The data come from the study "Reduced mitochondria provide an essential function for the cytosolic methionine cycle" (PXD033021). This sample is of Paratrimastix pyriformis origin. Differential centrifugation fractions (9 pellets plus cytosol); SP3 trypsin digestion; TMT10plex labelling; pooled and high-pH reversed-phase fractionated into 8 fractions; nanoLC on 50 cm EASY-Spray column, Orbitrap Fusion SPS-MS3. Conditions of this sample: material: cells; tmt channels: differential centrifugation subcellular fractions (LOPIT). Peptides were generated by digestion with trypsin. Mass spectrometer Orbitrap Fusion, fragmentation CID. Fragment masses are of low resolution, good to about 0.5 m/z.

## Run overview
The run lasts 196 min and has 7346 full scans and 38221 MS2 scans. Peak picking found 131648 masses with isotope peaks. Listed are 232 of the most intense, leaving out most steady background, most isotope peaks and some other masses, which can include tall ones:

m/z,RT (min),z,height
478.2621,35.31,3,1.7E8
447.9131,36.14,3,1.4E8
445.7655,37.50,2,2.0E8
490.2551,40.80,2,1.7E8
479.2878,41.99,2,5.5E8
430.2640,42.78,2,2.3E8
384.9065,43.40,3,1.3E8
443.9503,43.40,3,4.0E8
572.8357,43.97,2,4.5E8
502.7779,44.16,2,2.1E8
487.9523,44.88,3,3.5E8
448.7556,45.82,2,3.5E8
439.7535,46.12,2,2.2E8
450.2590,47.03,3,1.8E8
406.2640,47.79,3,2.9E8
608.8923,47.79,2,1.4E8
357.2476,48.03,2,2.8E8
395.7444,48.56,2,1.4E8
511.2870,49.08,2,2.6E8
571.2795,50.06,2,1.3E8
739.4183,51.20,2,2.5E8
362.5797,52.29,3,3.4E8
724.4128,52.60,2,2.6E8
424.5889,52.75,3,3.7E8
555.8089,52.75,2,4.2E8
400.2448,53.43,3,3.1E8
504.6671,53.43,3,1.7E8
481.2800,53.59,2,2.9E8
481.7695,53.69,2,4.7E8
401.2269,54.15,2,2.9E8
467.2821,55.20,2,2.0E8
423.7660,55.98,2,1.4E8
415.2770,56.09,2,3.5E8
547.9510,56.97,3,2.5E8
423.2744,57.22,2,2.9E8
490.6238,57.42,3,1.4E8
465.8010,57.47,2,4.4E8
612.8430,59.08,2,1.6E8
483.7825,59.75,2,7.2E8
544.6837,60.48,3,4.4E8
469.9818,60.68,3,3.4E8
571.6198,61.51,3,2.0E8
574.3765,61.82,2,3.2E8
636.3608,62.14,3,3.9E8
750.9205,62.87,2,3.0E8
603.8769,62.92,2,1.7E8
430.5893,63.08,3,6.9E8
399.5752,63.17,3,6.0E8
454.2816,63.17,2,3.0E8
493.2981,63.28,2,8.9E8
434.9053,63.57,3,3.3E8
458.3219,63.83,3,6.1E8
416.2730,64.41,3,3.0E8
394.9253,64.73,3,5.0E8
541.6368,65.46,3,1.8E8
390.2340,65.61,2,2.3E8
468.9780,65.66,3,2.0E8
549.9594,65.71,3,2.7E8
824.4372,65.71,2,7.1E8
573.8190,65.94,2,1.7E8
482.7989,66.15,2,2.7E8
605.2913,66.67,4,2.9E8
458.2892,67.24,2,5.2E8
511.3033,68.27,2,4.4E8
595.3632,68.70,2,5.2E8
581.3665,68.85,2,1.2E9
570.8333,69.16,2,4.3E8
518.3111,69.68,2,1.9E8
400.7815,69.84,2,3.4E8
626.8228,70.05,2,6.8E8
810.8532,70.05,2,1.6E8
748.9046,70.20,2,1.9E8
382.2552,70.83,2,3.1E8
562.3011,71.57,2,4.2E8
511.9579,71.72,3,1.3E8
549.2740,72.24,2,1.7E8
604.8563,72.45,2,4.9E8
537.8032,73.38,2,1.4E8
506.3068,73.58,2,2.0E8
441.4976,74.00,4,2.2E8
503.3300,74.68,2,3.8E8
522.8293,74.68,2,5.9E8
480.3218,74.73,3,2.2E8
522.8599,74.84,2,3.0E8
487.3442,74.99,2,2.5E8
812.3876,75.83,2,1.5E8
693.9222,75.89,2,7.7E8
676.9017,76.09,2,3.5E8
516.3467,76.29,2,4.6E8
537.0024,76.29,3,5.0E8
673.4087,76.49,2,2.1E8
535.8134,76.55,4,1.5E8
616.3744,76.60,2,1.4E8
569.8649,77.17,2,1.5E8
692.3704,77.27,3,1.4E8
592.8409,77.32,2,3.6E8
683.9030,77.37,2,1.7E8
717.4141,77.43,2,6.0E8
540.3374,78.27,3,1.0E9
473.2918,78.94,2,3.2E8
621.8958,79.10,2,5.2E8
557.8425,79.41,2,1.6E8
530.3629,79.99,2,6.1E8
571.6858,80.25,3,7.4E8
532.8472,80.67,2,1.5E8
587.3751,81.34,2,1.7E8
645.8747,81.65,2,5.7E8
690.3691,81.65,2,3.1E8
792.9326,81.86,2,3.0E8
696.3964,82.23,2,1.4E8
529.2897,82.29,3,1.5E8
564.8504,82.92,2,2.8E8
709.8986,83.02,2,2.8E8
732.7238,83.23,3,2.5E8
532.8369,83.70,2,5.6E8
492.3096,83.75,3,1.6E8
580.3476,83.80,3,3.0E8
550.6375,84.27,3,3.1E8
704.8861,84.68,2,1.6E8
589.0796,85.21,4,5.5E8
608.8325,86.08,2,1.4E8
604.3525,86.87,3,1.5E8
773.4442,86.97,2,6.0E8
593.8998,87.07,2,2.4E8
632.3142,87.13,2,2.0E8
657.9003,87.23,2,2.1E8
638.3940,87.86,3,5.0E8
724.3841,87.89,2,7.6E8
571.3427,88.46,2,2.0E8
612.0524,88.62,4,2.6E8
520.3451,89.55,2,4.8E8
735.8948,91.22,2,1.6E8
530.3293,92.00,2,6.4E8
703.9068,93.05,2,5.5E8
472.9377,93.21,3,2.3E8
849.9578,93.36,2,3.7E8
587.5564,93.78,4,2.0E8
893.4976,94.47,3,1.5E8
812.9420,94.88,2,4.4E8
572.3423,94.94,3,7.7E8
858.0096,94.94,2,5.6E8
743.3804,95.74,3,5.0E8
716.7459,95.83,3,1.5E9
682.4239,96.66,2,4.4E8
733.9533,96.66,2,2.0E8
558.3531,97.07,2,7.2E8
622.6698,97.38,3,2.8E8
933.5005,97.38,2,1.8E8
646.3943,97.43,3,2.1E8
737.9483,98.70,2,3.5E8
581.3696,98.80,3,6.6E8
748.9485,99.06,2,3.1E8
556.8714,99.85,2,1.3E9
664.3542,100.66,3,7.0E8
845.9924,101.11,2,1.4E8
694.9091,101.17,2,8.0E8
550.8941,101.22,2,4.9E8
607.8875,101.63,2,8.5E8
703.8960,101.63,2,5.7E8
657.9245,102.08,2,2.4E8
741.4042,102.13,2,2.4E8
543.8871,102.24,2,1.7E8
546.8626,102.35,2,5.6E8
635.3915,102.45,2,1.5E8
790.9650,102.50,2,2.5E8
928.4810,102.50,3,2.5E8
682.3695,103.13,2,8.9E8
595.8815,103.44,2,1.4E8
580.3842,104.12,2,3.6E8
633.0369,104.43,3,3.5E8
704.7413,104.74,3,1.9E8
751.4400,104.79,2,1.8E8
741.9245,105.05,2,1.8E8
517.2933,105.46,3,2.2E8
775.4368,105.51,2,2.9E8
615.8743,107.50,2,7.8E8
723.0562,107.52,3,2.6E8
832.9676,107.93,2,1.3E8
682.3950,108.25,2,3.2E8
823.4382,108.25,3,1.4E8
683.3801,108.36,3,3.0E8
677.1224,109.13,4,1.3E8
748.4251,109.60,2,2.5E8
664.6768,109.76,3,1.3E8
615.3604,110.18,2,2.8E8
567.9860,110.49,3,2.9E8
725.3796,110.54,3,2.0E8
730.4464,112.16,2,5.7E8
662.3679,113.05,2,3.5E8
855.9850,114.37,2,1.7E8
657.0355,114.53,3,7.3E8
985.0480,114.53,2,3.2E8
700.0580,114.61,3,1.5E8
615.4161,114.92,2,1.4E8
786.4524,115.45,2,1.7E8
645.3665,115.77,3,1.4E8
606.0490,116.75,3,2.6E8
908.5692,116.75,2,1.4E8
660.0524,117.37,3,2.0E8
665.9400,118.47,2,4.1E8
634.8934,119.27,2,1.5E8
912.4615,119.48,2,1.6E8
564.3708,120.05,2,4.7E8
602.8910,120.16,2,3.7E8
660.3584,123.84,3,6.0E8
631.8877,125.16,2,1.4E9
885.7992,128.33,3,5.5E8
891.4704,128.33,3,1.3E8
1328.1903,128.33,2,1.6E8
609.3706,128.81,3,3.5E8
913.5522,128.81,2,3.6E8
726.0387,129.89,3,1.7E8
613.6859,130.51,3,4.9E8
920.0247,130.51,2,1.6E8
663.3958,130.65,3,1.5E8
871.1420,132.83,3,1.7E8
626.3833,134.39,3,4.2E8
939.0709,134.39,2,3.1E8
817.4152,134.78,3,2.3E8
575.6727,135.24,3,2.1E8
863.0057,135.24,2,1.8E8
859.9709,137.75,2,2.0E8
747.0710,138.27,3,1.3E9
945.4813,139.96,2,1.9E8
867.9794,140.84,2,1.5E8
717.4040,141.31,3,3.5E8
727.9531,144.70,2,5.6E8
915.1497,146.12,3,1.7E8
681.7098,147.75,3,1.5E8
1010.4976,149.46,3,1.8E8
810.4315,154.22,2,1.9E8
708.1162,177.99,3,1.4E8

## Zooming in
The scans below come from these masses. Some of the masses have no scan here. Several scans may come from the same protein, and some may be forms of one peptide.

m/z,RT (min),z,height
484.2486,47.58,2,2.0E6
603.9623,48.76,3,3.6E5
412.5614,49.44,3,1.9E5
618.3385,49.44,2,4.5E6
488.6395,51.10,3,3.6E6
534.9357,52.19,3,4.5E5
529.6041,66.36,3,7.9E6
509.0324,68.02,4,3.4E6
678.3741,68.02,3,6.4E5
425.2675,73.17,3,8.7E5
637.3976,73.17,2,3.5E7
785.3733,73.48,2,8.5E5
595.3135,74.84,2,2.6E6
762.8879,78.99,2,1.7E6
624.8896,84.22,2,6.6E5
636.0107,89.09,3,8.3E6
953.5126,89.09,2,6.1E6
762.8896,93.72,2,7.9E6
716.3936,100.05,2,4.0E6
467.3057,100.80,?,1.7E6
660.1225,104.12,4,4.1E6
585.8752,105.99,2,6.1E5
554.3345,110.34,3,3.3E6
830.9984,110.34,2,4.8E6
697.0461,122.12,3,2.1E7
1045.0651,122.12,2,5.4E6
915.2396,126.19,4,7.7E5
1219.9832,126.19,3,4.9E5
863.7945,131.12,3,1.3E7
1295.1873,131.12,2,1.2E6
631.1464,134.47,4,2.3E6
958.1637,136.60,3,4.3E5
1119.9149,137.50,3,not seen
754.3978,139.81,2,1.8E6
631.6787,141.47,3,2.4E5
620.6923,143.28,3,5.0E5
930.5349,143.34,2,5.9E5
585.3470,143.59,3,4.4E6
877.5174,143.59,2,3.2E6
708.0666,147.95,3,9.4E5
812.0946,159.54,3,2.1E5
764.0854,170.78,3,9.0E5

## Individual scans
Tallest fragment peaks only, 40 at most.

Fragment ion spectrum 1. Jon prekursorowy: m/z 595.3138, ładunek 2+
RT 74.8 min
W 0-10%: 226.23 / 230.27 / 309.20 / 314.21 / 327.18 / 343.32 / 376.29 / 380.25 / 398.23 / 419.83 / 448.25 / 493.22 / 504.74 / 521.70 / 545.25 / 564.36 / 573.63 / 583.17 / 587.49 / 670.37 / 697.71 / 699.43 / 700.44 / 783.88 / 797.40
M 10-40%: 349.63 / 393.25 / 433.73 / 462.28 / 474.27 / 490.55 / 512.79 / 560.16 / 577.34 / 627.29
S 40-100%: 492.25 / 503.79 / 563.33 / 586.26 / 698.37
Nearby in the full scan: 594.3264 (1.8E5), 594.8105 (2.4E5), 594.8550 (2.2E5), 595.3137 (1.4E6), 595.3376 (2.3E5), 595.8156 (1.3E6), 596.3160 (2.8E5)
Peaks accounted for: 349.63: b4(2+), 393.25: b1, 433.73: b6(2+), 462.28: a2, 474.27: y5-18, 492.25: y5, 493.22: y5 13C, 512.79: b8(2+), 545.25: y6-18, 563.33: y6, 564.36: y6 13C, 586.26: p-18(2+), 627.29: b3, 670.37: a4, 698.37: b4, 699.43: b4 13C, 797.40: y8
Call: (+229.16)-YPHAPAGTF
P(correct): 99%

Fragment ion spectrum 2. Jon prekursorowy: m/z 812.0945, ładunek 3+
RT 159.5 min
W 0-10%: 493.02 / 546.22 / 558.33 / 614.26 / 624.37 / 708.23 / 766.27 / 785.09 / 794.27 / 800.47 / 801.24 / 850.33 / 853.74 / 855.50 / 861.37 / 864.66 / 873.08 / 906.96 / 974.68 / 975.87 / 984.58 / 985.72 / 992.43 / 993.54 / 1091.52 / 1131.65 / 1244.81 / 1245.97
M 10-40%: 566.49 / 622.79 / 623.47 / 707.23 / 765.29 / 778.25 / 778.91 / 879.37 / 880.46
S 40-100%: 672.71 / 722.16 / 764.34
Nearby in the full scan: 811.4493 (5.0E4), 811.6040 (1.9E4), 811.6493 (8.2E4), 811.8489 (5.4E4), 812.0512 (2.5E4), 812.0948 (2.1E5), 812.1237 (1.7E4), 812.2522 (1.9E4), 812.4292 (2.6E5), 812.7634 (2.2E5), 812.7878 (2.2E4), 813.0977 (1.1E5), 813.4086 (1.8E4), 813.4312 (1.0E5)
Peaks accounted for: 493.02: b8(2+), 546.22: y10(2+), 558.33: b4, 566.49: b9(2+), 622.79: b10(2+), 672.71: b11(2+), 707.23: y6, 708.23: y6 13C, 722.16: b12(2+), 764.34: y7, 765.29: y7 13C, 778.91: b13(2+), 855.50: b7, 861.37: y8-18, 864.66: b15(2+), 879.37: y8, 880.46: y8 13C, 984.58: b8, 985.72: b8 13C, 992.43: y9, 1091.52: y10, 1131.65: b9, 1244.81: b10
Call: (+229.16)-ASGLPSLEFIVVLDGPC(+57.02)AM(+15.99)GR
P(correct): 99%

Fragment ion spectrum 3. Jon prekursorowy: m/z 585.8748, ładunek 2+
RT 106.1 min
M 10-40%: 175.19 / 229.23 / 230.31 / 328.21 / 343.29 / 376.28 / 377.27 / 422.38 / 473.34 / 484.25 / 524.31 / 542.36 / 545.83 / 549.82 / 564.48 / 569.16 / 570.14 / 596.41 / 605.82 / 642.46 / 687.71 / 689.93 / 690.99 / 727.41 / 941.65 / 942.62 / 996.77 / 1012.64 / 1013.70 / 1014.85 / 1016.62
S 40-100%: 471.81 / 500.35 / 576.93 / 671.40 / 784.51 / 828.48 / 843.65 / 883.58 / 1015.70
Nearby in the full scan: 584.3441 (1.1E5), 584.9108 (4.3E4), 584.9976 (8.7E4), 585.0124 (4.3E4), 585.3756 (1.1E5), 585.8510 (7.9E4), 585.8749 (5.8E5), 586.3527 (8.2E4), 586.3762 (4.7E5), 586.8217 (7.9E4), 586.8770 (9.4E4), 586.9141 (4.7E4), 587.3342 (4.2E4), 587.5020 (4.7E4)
Peaks accounted for: 175.19: y1, 343.29: b1, 500.35: y4, 524.31: b4-18, 542.36: b4, 576.93: p-18(2+), 671.40: b5, 784.51: b6, 828.48: y8, 883.58: b7, 996.77: b8
Call: (+229.16)-LGAAELVLR
P(correct): 99%

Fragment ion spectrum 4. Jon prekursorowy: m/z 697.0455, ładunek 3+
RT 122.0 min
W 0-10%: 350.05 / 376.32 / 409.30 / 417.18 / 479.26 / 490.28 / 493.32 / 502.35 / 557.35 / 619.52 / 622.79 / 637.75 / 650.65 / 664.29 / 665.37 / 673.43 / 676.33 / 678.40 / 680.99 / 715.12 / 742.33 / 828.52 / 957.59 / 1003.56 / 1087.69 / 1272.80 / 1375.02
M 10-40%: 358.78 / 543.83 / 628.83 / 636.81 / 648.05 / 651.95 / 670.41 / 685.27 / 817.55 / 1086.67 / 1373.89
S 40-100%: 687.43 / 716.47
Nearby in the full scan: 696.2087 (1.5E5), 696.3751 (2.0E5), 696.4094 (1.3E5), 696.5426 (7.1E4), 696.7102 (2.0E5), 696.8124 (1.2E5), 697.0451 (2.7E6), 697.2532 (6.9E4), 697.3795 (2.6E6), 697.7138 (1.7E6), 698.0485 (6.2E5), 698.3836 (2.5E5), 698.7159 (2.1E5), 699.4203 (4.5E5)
Peaks accounted for: 358.78: y4(2+), 376.32: y1, 409.30: y5(2+), 479.26: b7(2+), 490.28: y2, 502.35: y6(2+), 543.83: b8(2+), 557.35: b3, 619.52: y3, 636.81: b9(2+), 670.41: b4, 678.40: b10-18(2+), 687.43: b10(2+), 716.47: y4, 817.55: y5, 828.52: b6, 957.59: b7, 1003.56: y6, 1086.67: b8, 1087.69: b8 13C, 1272.80: b9, 1373.89: b10, 1375.02: b10 13C
Call: (+229.16)-DLVISAEEWTPENK(+229.16)
P(correct): 99%

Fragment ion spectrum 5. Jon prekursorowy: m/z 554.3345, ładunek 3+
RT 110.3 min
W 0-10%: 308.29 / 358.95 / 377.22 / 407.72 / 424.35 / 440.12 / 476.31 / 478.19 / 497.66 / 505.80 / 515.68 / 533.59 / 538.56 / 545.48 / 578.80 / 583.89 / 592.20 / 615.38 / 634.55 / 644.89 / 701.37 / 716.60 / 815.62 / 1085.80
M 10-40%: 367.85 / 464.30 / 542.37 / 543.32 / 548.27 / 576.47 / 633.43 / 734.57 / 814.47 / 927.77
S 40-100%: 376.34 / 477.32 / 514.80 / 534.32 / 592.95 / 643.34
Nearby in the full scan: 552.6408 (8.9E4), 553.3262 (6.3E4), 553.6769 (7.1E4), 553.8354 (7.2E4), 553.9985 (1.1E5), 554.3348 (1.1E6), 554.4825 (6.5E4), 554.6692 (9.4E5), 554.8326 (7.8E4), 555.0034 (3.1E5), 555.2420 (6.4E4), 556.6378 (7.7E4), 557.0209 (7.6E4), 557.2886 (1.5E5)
Peaks accounted for: 358.95: y5-18(2+), 367.85: y5(2+), 376.34: y1, 377.22: y1 13C, 407.72: b5(2+), 424.35: y6(2+), 464.30: b6(2+), 477.32: y2, 478.19: y2 13C, 505.80: b7-18(2+), 514.80: b7(2+), 534.32: b8-18(2+), 576.47: y3, 583.89: b9-18(2+), 592.95: b9(2+), 615.38: y4-18, 633.43: y4, 643.34: b10(2+), 701.37: b4, 734.57: y5, 814.47: b5, 815.62: b5 13C, 927.77: b6
Call: (+229.16)-EVENLITGVTK(+229.16)
P(correct): 99%

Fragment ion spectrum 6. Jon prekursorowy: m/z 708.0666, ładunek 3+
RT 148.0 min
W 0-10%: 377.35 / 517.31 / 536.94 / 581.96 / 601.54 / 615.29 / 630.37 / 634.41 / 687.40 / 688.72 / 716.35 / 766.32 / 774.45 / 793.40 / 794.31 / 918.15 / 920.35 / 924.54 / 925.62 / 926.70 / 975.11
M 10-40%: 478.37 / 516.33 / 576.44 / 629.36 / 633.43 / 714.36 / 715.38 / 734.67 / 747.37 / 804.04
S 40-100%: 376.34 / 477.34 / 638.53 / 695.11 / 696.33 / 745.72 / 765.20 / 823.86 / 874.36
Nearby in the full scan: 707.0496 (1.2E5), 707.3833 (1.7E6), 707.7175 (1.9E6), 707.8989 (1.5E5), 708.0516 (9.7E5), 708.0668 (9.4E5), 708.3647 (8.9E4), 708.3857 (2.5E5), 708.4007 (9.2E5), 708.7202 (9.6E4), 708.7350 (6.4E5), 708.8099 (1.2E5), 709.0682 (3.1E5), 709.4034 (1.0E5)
Relative to scan 5, the neutral mass is about 461.20 Da heavier. The peaks in common include scan 5's y1, y2, y3 and y4. Moved by the same mass, divided by the ion's charge: that scan's b5(2+) to 638.53 (b9(2+) here), b6(2+) to 695.11 (b10(2+) here), b7(2+) to 745.72 (b11(2+) here), b9(2+) to 823.86 (b13(2+) here), b10(2+) to 874.36 (b14(2+) here).
Peaks accounted for: 376.34: y1, 377.35: y1 13C, 477.34: y2, 478.37: y2 13C, 576.44: y3, 581.96: b8(2+), 629.36: b9-18(2+), 633.43: y4, 634.41: y4 13C, 638.53: b9(2+), 695.11: b10(2+), 745.72: b11(2+), 765.20: b12-18(2+), 823.86: b13(2+), 874.36: b14(2+)
Call: (+229.16)-TLC(+57.02)SEVENLITGVTK(+229.16)
P(correct): 90%

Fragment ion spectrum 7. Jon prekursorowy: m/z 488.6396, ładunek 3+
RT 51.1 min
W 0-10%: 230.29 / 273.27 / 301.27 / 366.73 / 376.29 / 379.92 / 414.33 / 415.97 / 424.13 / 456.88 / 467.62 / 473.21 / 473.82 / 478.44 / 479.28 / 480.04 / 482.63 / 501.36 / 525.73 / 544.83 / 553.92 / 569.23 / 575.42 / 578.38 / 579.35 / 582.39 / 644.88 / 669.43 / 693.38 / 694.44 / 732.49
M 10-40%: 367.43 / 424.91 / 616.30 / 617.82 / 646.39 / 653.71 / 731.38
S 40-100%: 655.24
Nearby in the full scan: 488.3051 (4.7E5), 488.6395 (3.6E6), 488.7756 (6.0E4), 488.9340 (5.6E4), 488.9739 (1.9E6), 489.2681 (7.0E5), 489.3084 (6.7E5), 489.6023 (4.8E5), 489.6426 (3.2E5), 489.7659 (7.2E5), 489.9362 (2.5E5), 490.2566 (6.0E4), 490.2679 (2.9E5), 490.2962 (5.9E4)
Peaks accounted for: 301.27: b1, 367.43: y2(2+), 414.33: b2, 424.91: y3(2+), 525.73: y5(2+), 544.83: b6(2+), 582.39: y6(2+), 616.30: b4, 731.38: b5, 732.49: b5 13C
Call: (+229.16)-AISDDK(+229.16)K(+229.16)
P(correct): 98%

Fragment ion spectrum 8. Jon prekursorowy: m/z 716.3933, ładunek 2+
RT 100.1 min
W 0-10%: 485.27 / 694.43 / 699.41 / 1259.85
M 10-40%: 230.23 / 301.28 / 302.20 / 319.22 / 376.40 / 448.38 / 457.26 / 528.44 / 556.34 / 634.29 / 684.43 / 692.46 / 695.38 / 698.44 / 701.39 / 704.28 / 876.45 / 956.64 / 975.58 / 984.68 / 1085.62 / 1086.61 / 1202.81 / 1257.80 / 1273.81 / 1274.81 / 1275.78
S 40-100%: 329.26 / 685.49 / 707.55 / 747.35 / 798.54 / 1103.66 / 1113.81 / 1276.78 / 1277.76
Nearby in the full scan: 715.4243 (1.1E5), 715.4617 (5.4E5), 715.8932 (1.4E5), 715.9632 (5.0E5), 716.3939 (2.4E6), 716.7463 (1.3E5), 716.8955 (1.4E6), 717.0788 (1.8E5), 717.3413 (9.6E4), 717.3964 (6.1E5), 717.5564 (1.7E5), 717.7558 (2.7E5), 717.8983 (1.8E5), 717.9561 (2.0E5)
Peaks accounted for: 301.28: a1, 319.22: y3, 329.26: b1, 448.38: y4, 457.26: b2, 528.44: a3, 556.34: b3, 634.29: y5, 685.49: b4, 707.55: p-18(2+), 747.35: y6, 798.54: b5, 876.45: y7, 956.64: a6, 975.58: y8, 984.68: b6, 1085.62: y9-18 or a7, 1103.66: y9, 1113.81: b7, 1257.80: b9
Call: (+229.16)-VQVELWEGSR
P(correct): 99%

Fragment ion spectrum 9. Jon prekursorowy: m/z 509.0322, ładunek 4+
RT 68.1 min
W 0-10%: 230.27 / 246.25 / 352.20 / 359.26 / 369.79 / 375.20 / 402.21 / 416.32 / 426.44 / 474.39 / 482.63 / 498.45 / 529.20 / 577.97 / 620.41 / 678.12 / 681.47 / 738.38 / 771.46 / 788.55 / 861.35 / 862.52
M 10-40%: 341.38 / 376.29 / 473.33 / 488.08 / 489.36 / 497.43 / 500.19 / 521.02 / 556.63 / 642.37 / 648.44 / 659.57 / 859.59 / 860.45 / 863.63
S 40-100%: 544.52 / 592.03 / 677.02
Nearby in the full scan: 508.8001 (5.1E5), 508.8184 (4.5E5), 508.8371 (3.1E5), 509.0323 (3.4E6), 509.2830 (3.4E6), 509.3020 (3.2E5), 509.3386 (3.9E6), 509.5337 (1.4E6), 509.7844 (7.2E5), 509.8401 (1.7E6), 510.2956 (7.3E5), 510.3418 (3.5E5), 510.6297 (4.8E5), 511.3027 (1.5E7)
Peaks accounted for: 341.38: y6(2+), 359.26: b1, 369.79: y7(2+), 375.20: y11(3+), 402.21: y3, 426.44: y8(2+), 473.33: y4, 474.39: y4 13C, 521.02: b7(2+) or b13(3+), 544.52: y5, 556.63: b8(2+), 577.97: b15(3+), 592.03: b9(2+), 648.44: b10(2+), 677.02: b11(2+), 681.47: y6, 738.38: y7
Call: (+229.16)-ERPEAVEAALGHAAVQR
P(correct): 99%

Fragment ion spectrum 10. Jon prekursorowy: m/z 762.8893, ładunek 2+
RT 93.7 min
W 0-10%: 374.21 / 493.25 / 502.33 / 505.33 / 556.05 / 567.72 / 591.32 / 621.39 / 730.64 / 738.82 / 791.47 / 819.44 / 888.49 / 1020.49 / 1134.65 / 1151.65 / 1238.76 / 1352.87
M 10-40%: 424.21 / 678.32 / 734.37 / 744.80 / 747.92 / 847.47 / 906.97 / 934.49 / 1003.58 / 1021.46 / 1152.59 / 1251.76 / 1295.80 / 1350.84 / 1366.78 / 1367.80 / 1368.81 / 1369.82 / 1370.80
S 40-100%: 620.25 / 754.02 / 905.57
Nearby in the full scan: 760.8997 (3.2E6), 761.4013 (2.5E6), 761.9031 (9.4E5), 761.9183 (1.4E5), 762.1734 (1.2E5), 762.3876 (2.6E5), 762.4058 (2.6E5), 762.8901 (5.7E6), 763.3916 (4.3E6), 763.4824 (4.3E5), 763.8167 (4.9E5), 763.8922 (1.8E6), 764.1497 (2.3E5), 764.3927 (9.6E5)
Peaks accounted for: 374.21: b2, 505.33: b3, 591.32: y5, 620.25: b4, 621.39: b4 13C, 678.32: y6, 734.37: b5, 754.02: p-18(2+), 791.47: y7, 819.44: a6, 847.47: b6, 888.49: y8-17, 905.57: y8, 934.49: b7, 1003.58: y9-17 or b8-18, 1020.49: y9, 1021.46: b8, 1151.65: y10, 1152.59: b9, 1238.76: y11, 1251.76: b10, 1350.84: b11
Call: (+229.16)-GSMDNISSMVVR
P(correct): 99%

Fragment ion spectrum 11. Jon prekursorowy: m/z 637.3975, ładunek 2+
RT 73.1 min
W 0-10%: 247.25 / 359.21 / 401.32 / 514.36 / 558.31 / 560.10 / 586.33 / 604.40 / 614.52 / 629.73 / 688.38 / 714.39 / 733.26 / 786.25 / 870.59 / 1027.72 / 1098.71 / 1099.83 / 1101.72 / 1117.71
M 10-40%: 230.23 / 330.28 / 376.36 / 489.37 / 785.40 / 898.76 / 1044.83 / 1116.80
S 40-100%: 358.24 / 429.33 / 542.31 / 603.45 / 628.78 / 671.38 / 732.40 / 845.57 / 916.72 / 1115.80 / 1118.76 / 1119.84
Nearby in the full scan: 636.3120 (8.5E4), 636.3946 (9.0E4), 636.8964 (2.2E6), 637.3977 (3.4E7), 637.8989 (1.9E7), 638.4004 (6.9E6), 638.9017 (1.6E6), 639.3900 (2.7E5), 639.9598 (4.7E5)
Peaks accounted for: 330.28: a1, 358.24: b1, 376.36: y1, 401.32: a2, 429.33: b2, 489.37: y2, 514.36: a3, 542.31: b3, 586.33: y3-17, 603.45: y3, 604.40: y3 13C, 628.78: p-18(2+), 671.38: b4, 714.39: y4-18, 732.40: y4, 733.26: y4 13C, 785.40: b5, 786.25: b5 13C, 845.57: y5, 870.59: a6, 916.72: y6
Call: (+229.16)-QAIENLK(+229.16)
P(correct): 99%

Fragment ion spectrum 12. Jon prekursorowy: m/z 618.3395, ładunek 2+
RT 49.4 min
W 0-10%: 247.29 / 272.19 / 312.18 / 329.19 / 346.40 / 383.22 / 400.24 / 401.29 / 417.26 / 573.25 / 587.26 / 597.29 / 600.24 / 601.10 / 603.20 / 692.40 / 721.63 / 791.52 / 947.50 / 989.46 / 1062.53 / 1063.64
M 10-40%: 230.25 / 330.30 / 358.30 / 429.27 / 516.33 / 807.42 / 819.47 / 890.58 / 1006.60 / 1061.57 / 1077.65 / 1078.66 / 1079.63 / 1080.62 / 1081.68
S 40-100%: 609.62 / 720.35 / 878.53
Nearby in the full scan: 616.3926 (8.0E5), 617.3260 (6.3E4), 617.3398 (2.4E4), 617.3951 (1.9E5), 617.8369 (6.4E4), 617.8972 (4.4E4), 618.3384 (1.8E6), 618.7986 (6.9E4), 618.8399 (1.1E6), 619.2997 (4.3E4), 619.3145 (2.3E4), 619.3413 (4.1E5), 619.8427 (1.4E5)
Peaks accounted for: 272.19: y2-17, 329.19: y3-17, 330.30: a1, 358.30: b1, 400.24: y4-17, 417.26: y4, 429.27: b2, 516.33: b3 or y5, 573.25: b4, 609.62: p-18(2+), 692.40: a5, 720.35: y7, 791.52: a6, 807.42: y8, 819.47: b6, 878.53: y9, 890.58: b7, 947.50: b8, 1061.57: b9, 1062.53: b9 13C
Call: (+229.16)-QASGFVAGNR
P(correct): 99%

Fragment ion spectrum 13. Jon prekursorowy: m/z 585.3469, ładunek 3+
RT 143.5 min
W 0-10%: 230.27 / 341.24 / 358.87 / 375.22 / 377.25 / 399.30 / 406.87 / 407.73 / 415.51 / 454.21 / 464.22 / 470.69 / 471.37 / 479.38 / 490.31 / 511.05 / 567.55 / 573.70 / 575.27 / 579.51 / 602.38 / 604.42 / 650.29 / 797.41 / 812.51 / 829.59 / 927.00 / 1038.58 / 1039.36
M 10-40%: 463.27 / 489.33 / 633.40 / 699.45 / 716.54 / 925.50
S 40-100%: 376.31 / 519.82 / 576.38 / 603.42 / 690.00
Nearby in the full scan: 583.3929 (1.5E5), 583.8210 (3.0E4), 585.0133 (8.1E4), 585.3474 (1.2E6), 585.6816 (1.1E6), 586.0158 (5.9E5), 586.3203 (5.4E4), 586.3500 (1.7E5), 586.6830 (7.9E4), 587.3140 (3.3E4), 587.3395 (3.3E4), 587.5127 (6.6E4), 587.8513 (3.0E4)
Peaks accounted for: 358.87: y4(2+), 376.31: y1, 377.25: y1 13C, 399.30: b5(2+), 415.51: y5(2+), 463.27: b6(2+), 489.33: y2, 490.31: y2 13C, 519.82: b7(2+), 567.55: b8-18(2+), 576.38: b8(2+), 603.42: y3, 604.42: y3 13C, 633.40: b9(2+), 650.29: b4, 690.00: b10(2+), 699.45: y4-17, 716.54: y4, 797.41: b5, 829.59: y5, 925.50: b6, 1038.58: b7
Call: (+229.16)-YADAFQLLNLK(+229.16)
P(correct): 99%

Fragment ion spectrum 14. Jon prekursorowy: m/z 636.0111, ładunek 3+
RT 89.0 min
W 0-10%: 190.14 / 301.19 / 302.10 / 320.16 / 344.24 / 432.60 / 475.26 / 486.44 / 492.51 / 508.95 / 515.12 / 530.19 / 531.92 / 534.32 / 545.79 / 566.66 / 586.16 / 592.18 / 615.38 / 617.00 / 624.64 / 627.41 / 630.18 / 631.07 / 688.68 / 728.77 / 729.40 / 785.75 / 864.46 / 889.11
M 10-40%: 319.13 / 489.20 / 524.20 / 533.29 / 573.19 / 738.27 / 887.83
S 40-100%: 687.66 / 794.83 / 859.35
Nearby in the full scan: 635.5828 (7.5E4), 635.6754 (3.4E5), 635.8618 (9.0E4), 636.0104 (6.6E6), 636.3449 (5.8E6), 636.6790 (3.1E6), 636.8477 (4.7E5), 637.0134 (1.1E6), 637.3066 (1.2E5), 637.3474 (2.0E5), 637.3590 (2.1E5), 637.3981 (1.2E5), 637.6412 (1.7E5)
Peaks accounted for: 190.14: y2, 301.19: y3-18, 319.13: y3, 508.95: b5(2+), 533.29: y5, 534.32: y5 13C, 566.66: b6(2+), 624.64: y9(2+), 631.07: b7(2+), 687.66: b8(2+), 738.27: b9(2+), 794.83: b10(2+), 859.35: b11(2+), 887.83: b12(2+)
Call: (+229.16)-SENVK(+229.16)DEITIEGN
P(correct): 99%

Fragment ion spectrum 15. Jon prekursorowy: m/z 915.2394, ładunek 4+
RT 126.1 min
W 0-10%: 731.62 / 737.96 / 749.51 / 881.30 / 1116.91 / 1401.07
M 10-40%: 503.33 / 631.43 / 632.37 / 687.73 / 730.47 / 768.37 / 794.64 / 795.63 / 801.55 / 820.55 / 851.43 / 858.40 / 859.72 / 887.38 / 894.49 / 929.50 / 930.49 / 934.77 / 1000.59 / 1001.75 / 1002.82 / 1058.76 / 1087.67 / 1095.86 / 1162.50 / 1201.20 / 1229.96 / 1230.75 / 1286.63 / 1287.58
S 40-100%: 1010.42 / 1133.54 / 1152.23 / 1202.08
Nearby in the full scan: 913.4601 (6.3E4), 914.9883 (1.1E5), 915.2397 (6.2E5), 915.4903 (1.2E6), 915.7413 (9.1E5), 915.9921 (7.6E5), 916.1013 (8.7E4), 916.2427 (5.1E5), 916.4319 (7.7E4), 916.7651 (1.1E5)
Relative to scan 14, the neutral mass is about 1751.92 Da heavier. Recurring here: scan 14's b8(2+), b9(2+) and b10(2+).
Peaks accounted for: 503.33: y4, 631.43: y5, 632.37: y5 13C, 687.73: b8(2+), 730.47: y6, 731.62: y6 13C, 737.96: b9(2+), 794.64: b10(2+), 858.40: y7, 929.50: y8, 930.49: y8 13C, 1000.59: y9, 1058.76: b15(2+), 1087.67: y10, 1201.20: b18(2+), 1229.96: b19(2+), 1286.63: b20(2+), 1401.07: b23(2+)
Call: (+229.16)-SENVK(+229.16)DEITIEGNDIDAVGLSAAQVQQISR
P(correct): 99%

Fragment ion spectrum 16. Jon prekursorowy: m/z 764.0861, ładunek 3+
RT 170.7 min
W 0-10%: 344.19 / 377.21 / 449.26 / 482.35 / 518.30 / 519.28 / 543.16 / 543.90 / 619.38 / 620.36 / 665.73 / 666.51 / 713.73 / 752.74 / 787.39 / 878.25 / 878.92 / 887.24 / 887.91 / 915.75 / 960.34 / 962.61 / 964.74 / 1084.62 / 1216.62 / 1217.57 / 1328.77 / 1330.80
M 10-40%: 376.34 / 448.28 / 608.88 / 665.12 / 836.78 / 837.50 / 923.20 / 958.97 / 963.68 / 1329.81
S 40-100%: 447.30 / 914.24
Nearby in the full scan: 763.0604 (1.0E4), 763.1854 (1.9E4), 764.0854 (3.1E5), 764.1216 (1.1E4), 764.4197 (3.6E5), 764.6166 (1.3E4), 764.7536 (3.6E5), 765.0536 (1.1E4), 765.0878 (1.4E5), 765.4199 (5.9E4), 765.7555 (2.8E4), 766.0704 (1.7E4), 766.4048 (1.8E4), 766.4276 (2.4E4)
Peaks accounted for: 376.34: y1, 377.21: y1 13C, 447.30: y2, 448.28: y2 13C, 518.30: y3, 619.38: y4, 665.12: b9(2+), 787.39: b11(2+), 836.78: b12(2+), 887.24: b13(2+), 962.61: y7, 1084.62: b7, 1328.77: b9
Call: (+229.16)-IFFC(+57.02)TADMLPFVTAAK(+229.16)
P(correct): 90%

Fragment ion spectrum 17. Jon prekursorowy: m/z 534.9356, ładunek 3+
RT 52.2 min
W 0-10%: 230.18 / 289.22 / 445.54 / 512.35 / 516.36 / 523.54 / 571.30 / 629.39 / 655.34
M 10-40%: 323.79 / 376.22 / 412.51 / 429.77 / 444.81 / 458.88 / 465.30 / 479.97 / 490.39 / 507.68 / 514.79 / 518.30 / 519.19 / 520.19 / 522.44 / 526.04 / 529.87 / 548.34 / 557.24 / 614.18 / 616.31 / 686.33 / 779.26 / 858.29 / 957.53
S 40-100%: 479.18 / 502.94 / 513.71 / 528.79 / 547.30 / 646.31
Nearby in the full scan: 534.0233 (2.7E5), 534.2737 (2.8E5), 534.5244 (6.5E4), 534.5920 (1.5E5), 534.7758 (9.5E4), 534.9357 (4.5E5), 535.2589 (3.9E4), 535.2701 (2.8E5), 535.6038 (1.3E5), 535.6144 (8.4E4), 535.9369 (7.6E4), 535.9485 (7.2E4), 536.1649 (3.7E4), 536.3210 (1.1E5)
Peaks accounted for: 323.79: y4(2+), 376.22: y1, 429.77: b7(2+), 479.18: b8(2+), 490.39: y2, 528.79: b9(2+), 547.30: y3, 548.34: y3 13C, 557.24: b10(2+), 614.18: b11(2+), 629.39: y4-17, 646.31: y4, 858.29: b7, 957.53: b8
Call: HC(+57.02)NLDM(+15.99)AVVGNK(+229.16)
P(correct): 99%

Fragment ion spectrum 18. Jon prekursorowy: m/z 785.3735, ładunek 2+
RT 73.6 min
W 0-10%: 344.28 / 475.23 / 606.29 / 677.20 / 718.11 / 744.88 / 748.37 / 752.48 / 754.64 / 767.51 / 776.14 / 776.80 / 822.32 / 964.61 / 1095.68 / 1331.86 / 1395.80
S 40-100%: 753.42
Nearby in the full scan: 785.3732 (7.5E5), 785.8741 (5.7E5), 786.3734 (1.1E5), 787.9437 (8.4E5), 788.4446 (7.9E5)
Peaks accounted for: 344.28: b1, 475.23: b2, 606.29: b3, 748.37: b5, 776.14: p-18(2+), 1395.80: b11
Call: (+229.16)-NMMAASAM(+15.99)LNDR
P(correct): 90%

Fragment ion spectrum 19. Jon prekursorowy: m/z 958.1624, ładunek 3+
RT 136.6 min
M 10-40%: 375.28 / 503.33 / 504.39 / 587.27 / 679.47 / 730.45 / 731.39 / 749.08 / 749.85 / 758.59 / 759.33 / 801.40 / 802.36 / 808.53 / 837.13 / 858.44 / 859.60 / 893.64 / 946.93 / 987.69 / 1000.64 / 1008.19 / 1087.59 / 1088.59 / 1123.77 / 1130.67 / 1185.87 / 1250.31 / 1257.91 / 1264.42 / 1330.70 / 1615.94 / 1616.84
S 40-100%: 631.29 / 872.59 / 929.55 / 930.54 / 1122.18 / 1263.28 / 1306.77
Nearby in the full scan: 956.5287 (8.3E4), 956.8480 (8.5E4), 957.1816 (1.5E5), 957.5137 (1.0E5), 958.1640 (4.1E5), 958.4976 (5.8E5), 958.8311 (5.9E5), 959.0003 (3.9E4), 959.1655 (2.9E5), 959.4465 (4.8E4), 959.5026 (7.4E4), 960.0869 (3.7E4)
Compared with scan 15, this peptide measures about 785.46 Da lighter. The peaks in common include that scan's y4, y5, y6, y7, y8, y9 and y10. Moved by the same mass, divided by the ion's charge: that scan's b18(2+) to 808.53 (b13(2+) here), b19(2+) to 837.13 (b14(2+) here), b20(2+) to 893.64 (b15(2+) here), b23(2+) to 1008.19 (b18(2+) here).
Peaks accounted for: 375.28: y3, 503.33: y4, 504.39: y4 13C, 587.27: b3, 631.29: y5, 730.45: y6, 759.33: b12(2+), 801.40: b5, 802.36: b5 13C, 808.53: b13(2+), 837.13: b14(2+), 858.44: y7, 859.60: y7 13C, 893.64: b15(2+), 929.55: y8, 987.69: b7, 1000.64: y9, 1008.19: b18(2+), 1087.59: y10, 1088.59: y10 13C, 1185.87: b21(2+), 1330.70: b10, 1615.94: b13, 1616.84: b13 13C
Call: (+229.16)-DEITIEGN(+0.98)DIDAVGLSAAQVQQISR
P(correct): 90%

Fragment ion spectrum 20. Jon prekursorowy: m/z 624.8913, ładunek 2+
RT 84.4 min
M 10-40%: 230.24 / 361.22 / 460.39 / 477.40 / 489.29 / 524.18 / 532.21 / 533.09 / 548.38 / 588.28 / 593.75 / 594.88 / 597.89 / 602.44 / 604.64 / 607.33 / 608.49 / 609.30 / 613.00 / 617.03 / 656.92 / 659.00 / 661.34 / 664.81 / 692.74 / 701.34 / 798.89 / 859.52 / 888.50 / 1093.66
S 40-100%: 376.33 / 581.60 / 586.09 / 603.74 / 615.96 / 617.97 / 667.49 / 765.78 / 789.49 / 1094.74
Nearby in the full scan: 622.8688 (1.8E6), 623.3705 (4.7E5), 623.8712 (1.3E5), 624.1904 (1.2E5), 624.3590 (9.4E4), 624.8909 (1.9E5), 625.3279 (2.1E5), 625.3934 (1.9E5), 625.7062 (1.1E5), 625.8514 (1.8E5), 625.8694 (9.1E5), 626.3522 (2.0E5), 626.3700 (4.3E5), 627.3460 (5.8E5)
Peaks accounted for: 361.22: b1, 376.33: y1, 460.39: b2, 477.40: y2, 489.29: a3, 548.38: y3, 588.28: b4, 615.96: p-18(2+), 661.34: y4, 701.34: b5, 789.49: y6, 888.50: y7
Call: (+229.16)-MVGALATK(+229.16)
P(correct): 99%

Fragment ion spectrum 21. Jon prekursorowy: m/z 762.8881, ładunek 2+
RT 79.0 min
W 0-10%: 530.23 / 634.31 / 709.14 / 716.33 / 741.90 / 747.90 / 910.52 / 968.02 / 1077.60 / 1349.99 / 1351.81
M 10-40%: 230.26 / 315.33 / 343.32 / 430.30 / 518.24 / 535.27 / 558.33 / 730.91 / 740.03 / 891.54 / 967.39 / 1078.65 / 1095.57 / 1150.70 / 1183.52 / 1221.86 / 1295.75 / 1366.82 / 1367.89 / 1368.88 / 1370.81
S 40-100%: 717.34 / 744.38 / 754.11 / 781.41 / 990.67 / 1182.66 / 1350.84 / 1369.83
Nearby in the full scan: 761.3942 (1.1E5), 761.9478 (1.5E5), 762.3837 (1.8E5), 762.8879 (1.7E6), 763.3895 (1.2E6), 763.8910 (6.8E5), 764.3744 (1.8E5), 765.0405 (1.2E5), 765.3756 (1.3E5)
Peaks accounted for: 315.33: a1, 343.32: b1, 430.30: b2, 518.24: y4-17, 530.23: a3, 535.27: y4, 558.33: b3, 634.31: y5, 744.38: b5, 754.11: p-18(2+), 781.41: y6, 891.54: b6, 910.52: y7, 967.39: y8, 990.67: b7, 1077.60: y9-18, 1078.65: y9-17, 1095.57: y9, 1150.70: b8, 1182.66: y10, 1183.52: y10 13C, 1221.86: b9, 1350.84: b10, 1351.81: b10 13C
Call: (+229.16)-LSQGEFVC(+57.02)AER
P(correct): 99%

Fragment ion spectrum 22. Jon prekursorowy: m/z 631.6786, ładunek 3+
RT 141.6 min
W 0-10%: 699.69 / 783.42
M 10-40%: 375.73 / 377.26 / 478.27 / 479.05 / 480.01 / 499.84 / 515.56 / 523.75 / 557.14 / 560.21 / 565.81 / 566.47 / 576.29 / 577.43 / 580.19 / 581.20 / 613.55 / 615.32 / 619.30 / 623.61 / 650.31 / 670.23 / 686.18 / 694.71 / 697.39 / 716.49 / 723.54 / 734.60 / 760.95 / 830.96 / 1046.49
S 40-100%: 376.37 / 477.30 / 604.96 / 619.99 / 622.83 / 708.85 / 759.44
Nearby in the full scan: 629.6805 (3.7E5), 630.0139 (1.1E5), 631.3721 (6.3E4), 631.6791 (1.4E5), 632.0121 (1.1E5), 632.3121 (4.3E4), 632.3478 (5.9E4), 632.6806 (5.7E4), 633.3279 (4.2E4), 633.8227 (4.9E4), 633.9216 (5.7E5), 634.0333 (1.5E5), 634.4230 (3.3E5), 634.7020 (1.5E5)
Against scan 6, the neutral mass is about 229.16 Da lighter. Recurring here: that scan's y1, y2 and y3. Shifted by that mass, divided by the ion's charge: scan 6's b9(2+) to 523.75, b10(2+) to 580.19, b13(2+) to 708.85, b14(2+) to 759.44.
Peaks accounted for: 376.37: y1, 377.26: y1 13C, 477.30: y2, 478.27: y2 13C, 523.75: b9(2+), 576.29: y3, 577.43: y3 13C, 580.19: b10(2+), 615.32: y4-18, 650.31: b12-18(2+), 708.85: b13(2+), 716.49: y11(2+) or y5-18, 734.60: y5, 759.44: b14(2+), 1046.49: b9
Call: TLC(+57.02)SEVENLITGVTK(+229.16)
P(correct): 99%

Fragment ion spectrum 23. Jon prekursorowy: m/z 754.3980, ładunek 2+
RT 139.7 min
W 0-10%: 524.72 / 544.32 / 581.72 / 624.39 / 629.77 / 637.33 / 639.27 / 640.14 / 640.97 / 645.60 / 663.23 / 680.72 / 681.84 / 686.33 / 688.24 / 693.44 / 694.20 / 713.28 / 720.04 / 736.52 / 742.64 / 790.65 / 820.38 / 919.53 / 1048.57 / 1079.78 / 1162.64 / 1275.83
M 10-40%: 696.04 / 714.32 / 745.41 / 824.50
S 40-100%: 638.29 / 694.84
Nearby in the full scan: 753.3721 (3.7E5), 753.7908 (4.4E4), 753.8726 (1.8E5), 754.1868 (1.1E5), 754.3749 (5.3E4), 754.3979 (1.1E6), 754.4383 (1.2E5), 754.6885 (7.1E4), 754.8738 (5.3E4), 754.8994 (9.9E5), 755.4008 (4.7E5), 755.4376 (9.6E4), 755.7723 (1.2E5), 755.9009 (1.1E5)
Peaks accounted for: 745.41: p-18(2+), 919.53: b6, 1048.57: b7, 1162.64: b8, 1275.83: b9
Call: (+229.16)-TLC(+57.02)SEVENLIT
P(correct): 90%

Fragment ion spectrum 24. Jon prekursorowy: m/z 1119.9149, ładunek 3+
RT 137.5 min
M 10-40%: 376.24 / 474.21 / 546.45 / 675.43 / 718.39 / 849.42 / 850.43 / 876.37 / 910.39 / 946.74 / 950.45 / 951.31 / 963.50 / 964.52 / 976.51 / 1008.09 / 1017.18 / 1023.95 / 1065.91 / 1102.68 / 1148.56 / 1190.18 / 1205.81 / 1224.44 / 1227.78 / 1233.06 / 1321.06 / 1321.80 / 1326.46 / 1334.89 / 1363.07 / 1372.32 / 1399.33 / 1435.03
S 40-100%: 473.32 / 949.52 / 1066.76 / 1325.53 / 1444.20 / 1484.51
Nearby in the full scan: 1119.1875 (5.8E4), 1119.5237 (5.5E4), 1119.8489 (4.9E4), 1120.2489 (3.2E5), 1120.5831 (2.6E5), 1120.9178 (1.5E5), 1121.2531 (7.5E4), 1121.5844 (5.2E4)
Peaks accounted for: 376.24: y1, 473.32: y2, 474.21: y2 13C, 718.39: y5, 850.43: b6, 876.37: y7, 949.52: b7, 950.45: b7 13C, 963.50: y8, 1065.91: b18(2+), 1227.78: y10, 1233.06: b21-18(2+) or b21-17(2+), 1321.06: b23(2+)
Call: (+229.16)-GHPVDDVPPSPDDLFTIVYTSGTTGSPK(+229.16)
P(correct): 90%

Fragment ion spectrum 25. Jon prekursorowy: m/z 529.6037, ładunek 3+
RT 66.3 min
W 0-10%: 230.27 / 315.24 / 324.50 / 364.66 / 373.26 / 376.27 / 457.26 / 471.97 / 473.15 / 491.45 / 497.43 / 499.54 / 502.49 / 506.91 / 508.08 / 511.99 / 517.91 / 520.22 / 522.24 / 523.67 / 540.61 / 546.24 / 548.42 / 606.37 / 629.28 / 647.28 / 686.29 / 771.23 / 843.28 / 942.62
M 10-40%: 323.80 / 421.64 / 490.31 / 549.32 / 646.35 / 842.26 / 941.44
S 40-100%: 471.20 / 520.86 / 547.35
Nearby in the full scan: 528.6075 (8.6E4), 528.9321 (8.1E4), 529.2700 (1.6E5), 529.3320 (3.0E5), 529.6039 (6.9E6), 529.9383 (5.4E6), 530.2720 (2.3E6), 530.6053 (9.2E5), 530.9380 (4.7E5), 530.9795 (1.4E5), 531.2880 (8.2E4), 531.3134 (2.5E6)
Relative to scan 17, the neutral mass is about 16.00 Da lighter. The peaks in common include that scan's y1, y2, y3, y4 and y4(2+). Shifted by that mass, divided by the ion's charge: scan 17's b7 to 842.26, b7(2+) to 421.64, b8 to 941.44, b8(2+) to 471.20, b9(2+) to 520.86.
Peaks accounted for: 323.80: y4(2+), 373.26: y5(2+), 376.27: y1, 421.64: b7(2+), 471.20: b8(2+), 490.31: y2, 491.45: y2 13C, 520.86: b9(2+), 547.35: y3, 548.42: y3 13C, 549.32: b10(2+), 606.37: b11(2+), 629.28: y4-17, 646.35: y4, 647.28: y4 13C, 771.23: b6, 842.26: b7, 843.28: b7 13C, 941.44: b8, 942.62: b8 13C
Call: HC(+57.02)NLDMAVVGNK(+229.16)
P(correct): 99%

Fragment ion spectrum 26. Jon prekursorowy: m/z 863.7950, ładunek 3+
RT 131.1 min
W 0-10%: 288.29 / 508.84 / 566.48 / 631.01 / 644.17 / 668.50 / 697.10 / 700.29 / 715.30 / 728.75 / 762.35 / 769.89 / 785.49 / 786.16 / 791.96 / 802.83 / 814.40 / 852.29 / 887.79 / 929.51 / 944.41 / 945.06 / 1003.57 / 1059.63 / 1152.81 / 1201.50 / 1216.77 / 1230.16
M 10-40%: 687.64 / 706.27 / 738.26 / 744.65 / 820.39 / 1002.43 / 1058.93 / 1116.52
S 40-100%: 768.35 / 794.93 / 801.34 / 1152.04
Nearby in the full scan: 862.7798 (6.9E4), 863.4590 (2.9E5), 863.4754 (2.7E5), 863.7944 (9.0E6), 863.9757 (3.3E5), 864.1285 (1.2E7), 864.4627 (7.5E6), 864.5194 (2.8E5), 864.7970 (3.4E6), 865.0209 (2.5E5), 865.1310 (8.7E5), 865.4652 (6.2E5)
Against scan 14, this peptide measures about 683.35 Da heavier. The peaks in common include scan 14's b5(2+), b6(2+), b7(2+), b8(2+), b9(2+), b10(2+) and b12(2+). Shifted by that mass: scan 14's y3 to 1002.43 (y10 here), y5 to 1216.77 (y12 here).
Peaks accounted for: 288.29: y3, 508.84: b5(2+), 566.48: b6(2+), 631.01: b7(2+), 687.64: b8(2+), 738.26: b9(2+), 785.49: b10-18(2+), 794.93: b10(2+), 887.79: b12(2+), 944.41: b13(2+), 1002.43: y10, 1003.57: y10 13C, 1058.93: b15(2+), 1116.52: b16(2+), 1152.04: b17(2+), 1216.77: y12
Call: (+229.16)-SENVK(+229.16)DEITIEGNDIDAVGL
P(correct): 99%

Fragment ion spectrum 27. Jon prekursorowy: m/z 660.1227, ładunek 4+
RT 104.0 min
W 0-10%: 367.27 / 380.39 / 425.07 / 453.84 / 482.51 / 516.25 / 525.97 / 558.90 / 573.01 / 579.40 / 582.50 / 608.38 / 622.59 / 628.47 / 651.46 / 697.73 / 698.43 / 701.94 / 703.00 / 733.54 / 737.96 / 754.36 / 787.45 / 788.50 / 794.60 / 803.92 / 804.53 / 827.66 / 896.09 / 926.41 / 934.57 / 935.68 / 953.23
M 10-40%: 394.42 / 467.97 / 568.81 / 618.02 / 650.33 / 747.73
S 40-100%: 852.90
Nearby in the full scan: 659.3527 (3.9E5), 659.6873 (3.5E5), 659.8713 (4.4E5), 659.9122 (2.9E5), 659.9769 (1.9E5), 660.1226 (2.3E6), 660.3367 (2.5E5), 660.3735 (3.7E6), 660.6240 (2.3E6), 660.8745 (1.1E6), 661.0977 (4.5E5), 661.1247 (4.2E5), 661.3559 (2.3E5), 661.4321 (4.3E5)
Relative to scan 7, the neutral mass is about 1173.56 Da heavier. Recurring here: that scan's y2(2+), y5(2+) and y6(2+).
Peaks accounted for: 367.27: y2(2+), 394.42: b5(2+), 467.97: b6(2+), 516.25: b7(2+), 525.97: y5(2+), 568.81: y11(3+), 573.01: b8(2+), 579.40: b3, 582.50: y6(2+), 618.02: y7(2+) or y12(3+), 650.33: b4, 651.46: b4 13C, 733.54: y2, 747.73: y9(2+), 787.45: b5, 788.50: b5 13C, 803.92: y10(2+), 852.90: y11(2+), 934.57: b6, 935.68: b6 13C
Call: (+229.16)-SVYAHFPIVC(+57.02)AISDDK(+229.16)K(+229.16)
P(correct): 99%

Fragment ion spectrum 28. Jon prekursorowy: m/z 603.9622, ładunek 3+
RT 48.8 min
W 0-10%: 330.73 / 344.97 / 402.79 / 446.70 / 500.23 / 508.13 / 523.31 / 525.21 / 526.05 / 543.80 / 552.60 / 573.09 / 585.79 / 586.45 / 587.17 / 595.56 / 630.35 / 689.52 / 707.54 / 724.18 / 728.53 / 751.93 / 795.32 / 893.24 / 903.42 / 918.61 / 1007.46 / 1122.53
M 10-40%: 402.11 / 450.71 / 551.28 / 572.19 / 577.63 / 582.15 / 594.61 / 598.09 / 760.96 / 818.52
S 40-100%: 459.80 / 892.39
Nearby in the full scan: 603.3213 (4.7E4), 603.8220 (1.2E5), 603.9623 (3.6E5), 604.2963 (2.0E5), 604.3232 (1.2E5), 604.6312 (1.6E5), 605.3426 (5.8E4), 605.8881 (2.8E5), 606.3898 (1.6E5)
Peaks accounted for: 402.11: y3-17 or b5(2+), 446.70: y8(2+), 450.71: b6-18(2+), 459.80: b6(2+), 508.13: b7(2+), 523.31: a3, 543.80: b8(2+), 551.28: b3, 598.09: p-18(3+), 630.35: y11(2+), 724.18: y6, 751.93: b12-18(2+), 760.96: b12(2+), 795.32: y7, 818.52: b13(2+), 892.39: y8, 893.24: y8 13C, 918.61: b6, 1007.46: y9, 1122.53: y10
Call: (+229.16)-LAHHDDPAFGTEDR
P(correct): 99%

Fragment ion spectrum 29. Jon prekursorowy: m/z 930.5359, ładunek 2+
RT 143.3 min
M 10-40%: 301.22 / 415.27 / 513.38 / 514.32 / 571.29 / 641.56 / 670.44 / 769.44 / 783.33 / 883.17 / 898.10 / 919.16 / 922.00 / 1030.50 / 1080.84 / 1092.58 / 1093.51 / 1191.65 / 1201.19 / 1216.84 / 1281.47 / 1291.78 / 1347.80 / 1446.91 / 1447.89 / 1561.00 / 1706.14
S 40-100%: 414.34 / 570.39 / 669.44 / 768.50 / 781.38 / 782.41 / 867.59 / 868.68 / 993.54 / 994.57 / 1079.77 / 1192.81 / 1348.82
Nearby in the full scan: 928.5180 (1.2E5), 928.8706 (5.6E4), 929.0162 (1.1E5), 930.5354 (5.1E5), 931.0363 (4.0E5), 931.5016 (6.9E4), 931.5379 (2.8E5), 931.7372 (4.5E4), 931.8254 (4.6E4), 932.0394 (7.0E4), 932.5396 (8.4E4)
Peaks accounted for: 301.22: b1, 414.34: b2, 415.27: b2 13C, 513.38: b3, 514.32: b3 13C, 570.39: b4, 571.29: b4 13C, 641.56: a5, 669.44: b5, 670.44: b5 13C, 768.50: b6, 769.44: b6 13C, 781.38: y6, 867.59: b7, 868.68: b7 13C, 993.54: y8, 1079.77: b9, 1080.84: b9 13C, 1092.58: y9, 1191.65: y10, 1347.80: y12, 1446.91: y13
Call: (+229.16)-ALVGVVVPDYC(+57.02)GLLR
P(correct): 99%

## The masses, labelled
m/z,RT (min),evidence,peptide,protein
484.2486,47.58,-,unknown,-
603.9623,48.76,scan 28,(+229.16)-LAHHDDPAFGTEDR,DNA-dependent protein kinase catalytic subunit (A0ABQ8USC9)
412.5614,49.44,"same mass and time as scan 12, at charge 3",(+229.16)-QASGFVAGNR,PPM-type phosphatase domain-containing protein (A0ABQ8UVP2)
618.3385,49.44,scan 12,(+229.16)-QASGFVAGNR,PPM-type phosphatase domain-containing protein (A0ABQ8UVP2)
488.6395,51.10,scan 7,(+229.16)-AISDDK(+229.16)K(+229.16),60S ribosomal protein L9 (A0ABQ8UD58)
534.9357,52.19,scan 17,HC(+57.02)NLDM(+15.99)AVVGNK(+229.16),60S ribosomal protein L9 (A0ABQ8UD58)
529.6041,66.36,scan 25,HC(+57.02)NLDMAVVGNK(+229.16),60S ribosomal protein L9 (A0ABQ8UD58)
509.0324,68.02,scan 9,(+229.16)-ERPEAVEAALGHAAVQR,PPM-type phosphatase domain-containing protein (A0ABQ8UVP2)
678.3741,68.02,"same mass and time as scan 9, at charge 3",(+229.16)-ERPEAVEAALGHAAVQR,PPM-type phosphatase domain-containing protein (A0ABQ8UVP2)
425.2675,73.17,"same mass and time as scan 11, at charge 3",(+229.16)-QAIENLK(+229.16),Long chain acyl-CoA synthetase 7 (A0ABQ8UMS4)
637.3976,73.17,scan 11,(+229.16)-QAIENLK(+229.16),Long chain acyl-CoA synthetase 7 (A0ABQ8UMS4)
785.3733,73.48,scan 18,(+229.16)-NMMAASAM(+15.99)LNDR,Long chain acyl-CoA synthetase 7 (A0ABQ8UMS4)
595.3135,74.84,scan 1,(+229.16)-YPHAPAGTF,Long chain acyl-CoA synthetase 7 (A0ABQ8UMS4)
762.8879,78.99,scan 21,(+229.16)-LSQGEFVC(+57.02)AER,Long chain acyl-CoA synthetase 7 (A0ABQ8UMS4)
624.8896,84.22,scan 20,(+229.16)-MVGALATK(+229.16),DNA-dependent protein kinase catalytic subunit (A0ABQ8USC9)
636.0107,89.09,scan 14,(+229.16)-SENVK(+229.16)DEITIEGN,60S ribosomal protein L9 (A0ABQ8UD58)
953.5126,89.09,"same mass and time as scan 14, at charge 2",(+229.16)-SENVK(+229.16)DEITIEGN,60S ribosomal protein L9 (A0ABQ8UD58)
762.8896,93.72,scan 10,(+229.16)-GSMDNISSMVVR,PPM-type phosphatase domain-containing protein (A0ABQ8UVP2)
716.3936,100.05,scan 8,(+229.16)-VQVELWEGSR,60S ribosomal protein L9 (A0ABQ8UD58)
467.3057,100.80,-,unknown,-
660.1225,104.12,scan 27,(+229.16)-SVYAHFPIVC(+57.02)AISDDK(+229.16)K(+229.16),60S ribosomal protein L9 (A0ABQ8UD58)
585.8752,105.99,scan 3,(+229.16)-LGAAELVLR,DNA-dependent protein kinase catalytic subunit (A0ABQ8USC9)
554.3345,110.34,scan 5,(+229.16)-EVENLITGVTK(+229.16),60S ribosomal protein L9 (A0ABQ8UD58)
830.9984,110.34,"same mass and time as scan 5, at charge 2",(+229.16)-EVENLITGVTK(+229.16),60S ribosomal protein L9 (A0ABQ8UD58)
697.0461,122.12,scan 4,(+229.16)-DLVISAEEWTPENK(+229.16),Long chain acyl-CoA synthetase 7 (A0ABQ8UMS4)
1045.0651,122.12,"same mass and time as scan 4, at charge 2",(+229.16)-DLVISAEEWTPENK(+229.16),Long chain acyl-CoA synthetase 7 (A0ABQ8UMS4)
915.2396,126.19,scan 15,(+229.16)-SENVK(+229.16)DEITIEGNDIDAVGLSAAQVQQISR,60S ribosomal protein L9 (A0ABQ8UD58)
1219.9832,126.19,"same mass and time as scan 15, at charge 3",(+229.16)-SENVK(+229.16)DEITIEGNDIDAVGLSAAQVQQISR,60S ribosomal protein L9 (A0ABQ8UD58)
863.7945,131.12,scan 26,(+229.16)-SENVK(+229.16)DEITIEGNDIDAVGL,60S ribosomal protein L9 (A0ABQ8UD58)
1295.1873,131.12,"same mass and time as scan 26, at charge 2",(+229.16)-SENVK(+229.16)DEITIEGNDIDAVGL,60S ribosomal protein L9 (A0ABQ8UD58)
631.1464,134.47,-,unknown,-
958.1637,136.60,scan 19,(+229.16)-DEITIEGN(+0.98)DIDAVGLSAAQVQQISR,60S ribosomal protein L9 (A0ABQ8UD58)
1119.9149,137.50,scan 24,(+229.16)-GHPVDDVPPSPDDLFTIVYTSGTTGSPK(+229.16),Long chain acyl-CoA synthetase 7 (A0ABQ8UMS4)
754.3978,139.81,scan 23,(+229.16)-TLC(+57.02)SEVENLIT,60S ribosomal protein L9 (A0ABQ8UD58)
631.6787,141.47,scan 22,TLC(+57.02)SEVENLITGVTK(+229.16),60S ribosomal protein L9 (A0ABQ8UD58)
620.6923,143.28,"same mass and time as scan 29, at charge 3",(+229.16)-ALVGVVVPDYC(+57.02)GLLR,Long chain acyl-CoA synthetase 7 (A0ABQ8UMS4)
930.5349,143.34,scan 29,(+229.16)-ALVGVVVPDYC(+57.02)GLLR,Long chain acyl-CoA synthetase 7 (A0ABQ8UMS4)
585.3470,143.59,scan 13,(+229.16)-YADAFQLLNLK(+229.16),PPM-type phosphatase domain-containing protein (A0ABQ8UVP2)
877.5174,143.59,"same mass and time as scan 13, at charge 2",(+229.16)-YADAFQLLNLK(+229.16),PPM-type phosphatase domain-containing protein (A0ABQ8UVP2)
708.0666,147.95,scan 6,(+229.16)-TLC(+57.02)SEVENLITGVTK(+229.16),60S ribosomal protein L9 (A0ABQ8UD58)
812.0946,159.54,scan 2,(+229.16)-ASGLPSLEFIVVLDGPC(+57.02)AM(+15.99)GR,Long chain acyl-CoA synthetase 7 (A0ABQ8UMS4)
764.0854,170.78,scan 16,(+229.16)-IFFC(+57.02)TADMLPFVTAAK(+229.16),Long chain acyl-CoA synthetase 7 (A0ABQ8UMS4)

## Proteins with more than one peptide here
- Scans 1, 2, 4, 11, 16, 18, 21, 24 and 29: 9 peptides of Long chain acyl-CoA synthetase 7 (PAPYR_3530, A0ABQ8UMS4). These scans cover residues 152-188, 206-233, 241-261, 557-567, 592-606, 612-618 and 677-690 of its 1766 residues.
- Scans 3, 20 and 28: 3 peptides of DNA-dependent protein kinase catalytic subunit (PAPYR_1874, A0ABQ8USC9). These scans cover residues 551-558, 1378-1386 and 1415-1428 of its 2083 residues.
- Scans 5, 6, 7, 8, 14, 15, 17, 19, 22, 23, 25, 26 and 27: 11 peptides of 60S ribosomal protein L9 (PAPYR_7380, A0ABQ8UD58). These scans cover residues 40-61, 69-83, 91-107 and 134-163 of its 187 residues.
- Scans 9, 10, 12 and 13: 4 peptides of PPM-type phosphatase domain-containing protein (PAPYR_430, A0ABQ8UVP2). These scans cover residues 93-103, 368-384, 673-682 and 762-773 of its 774 residues.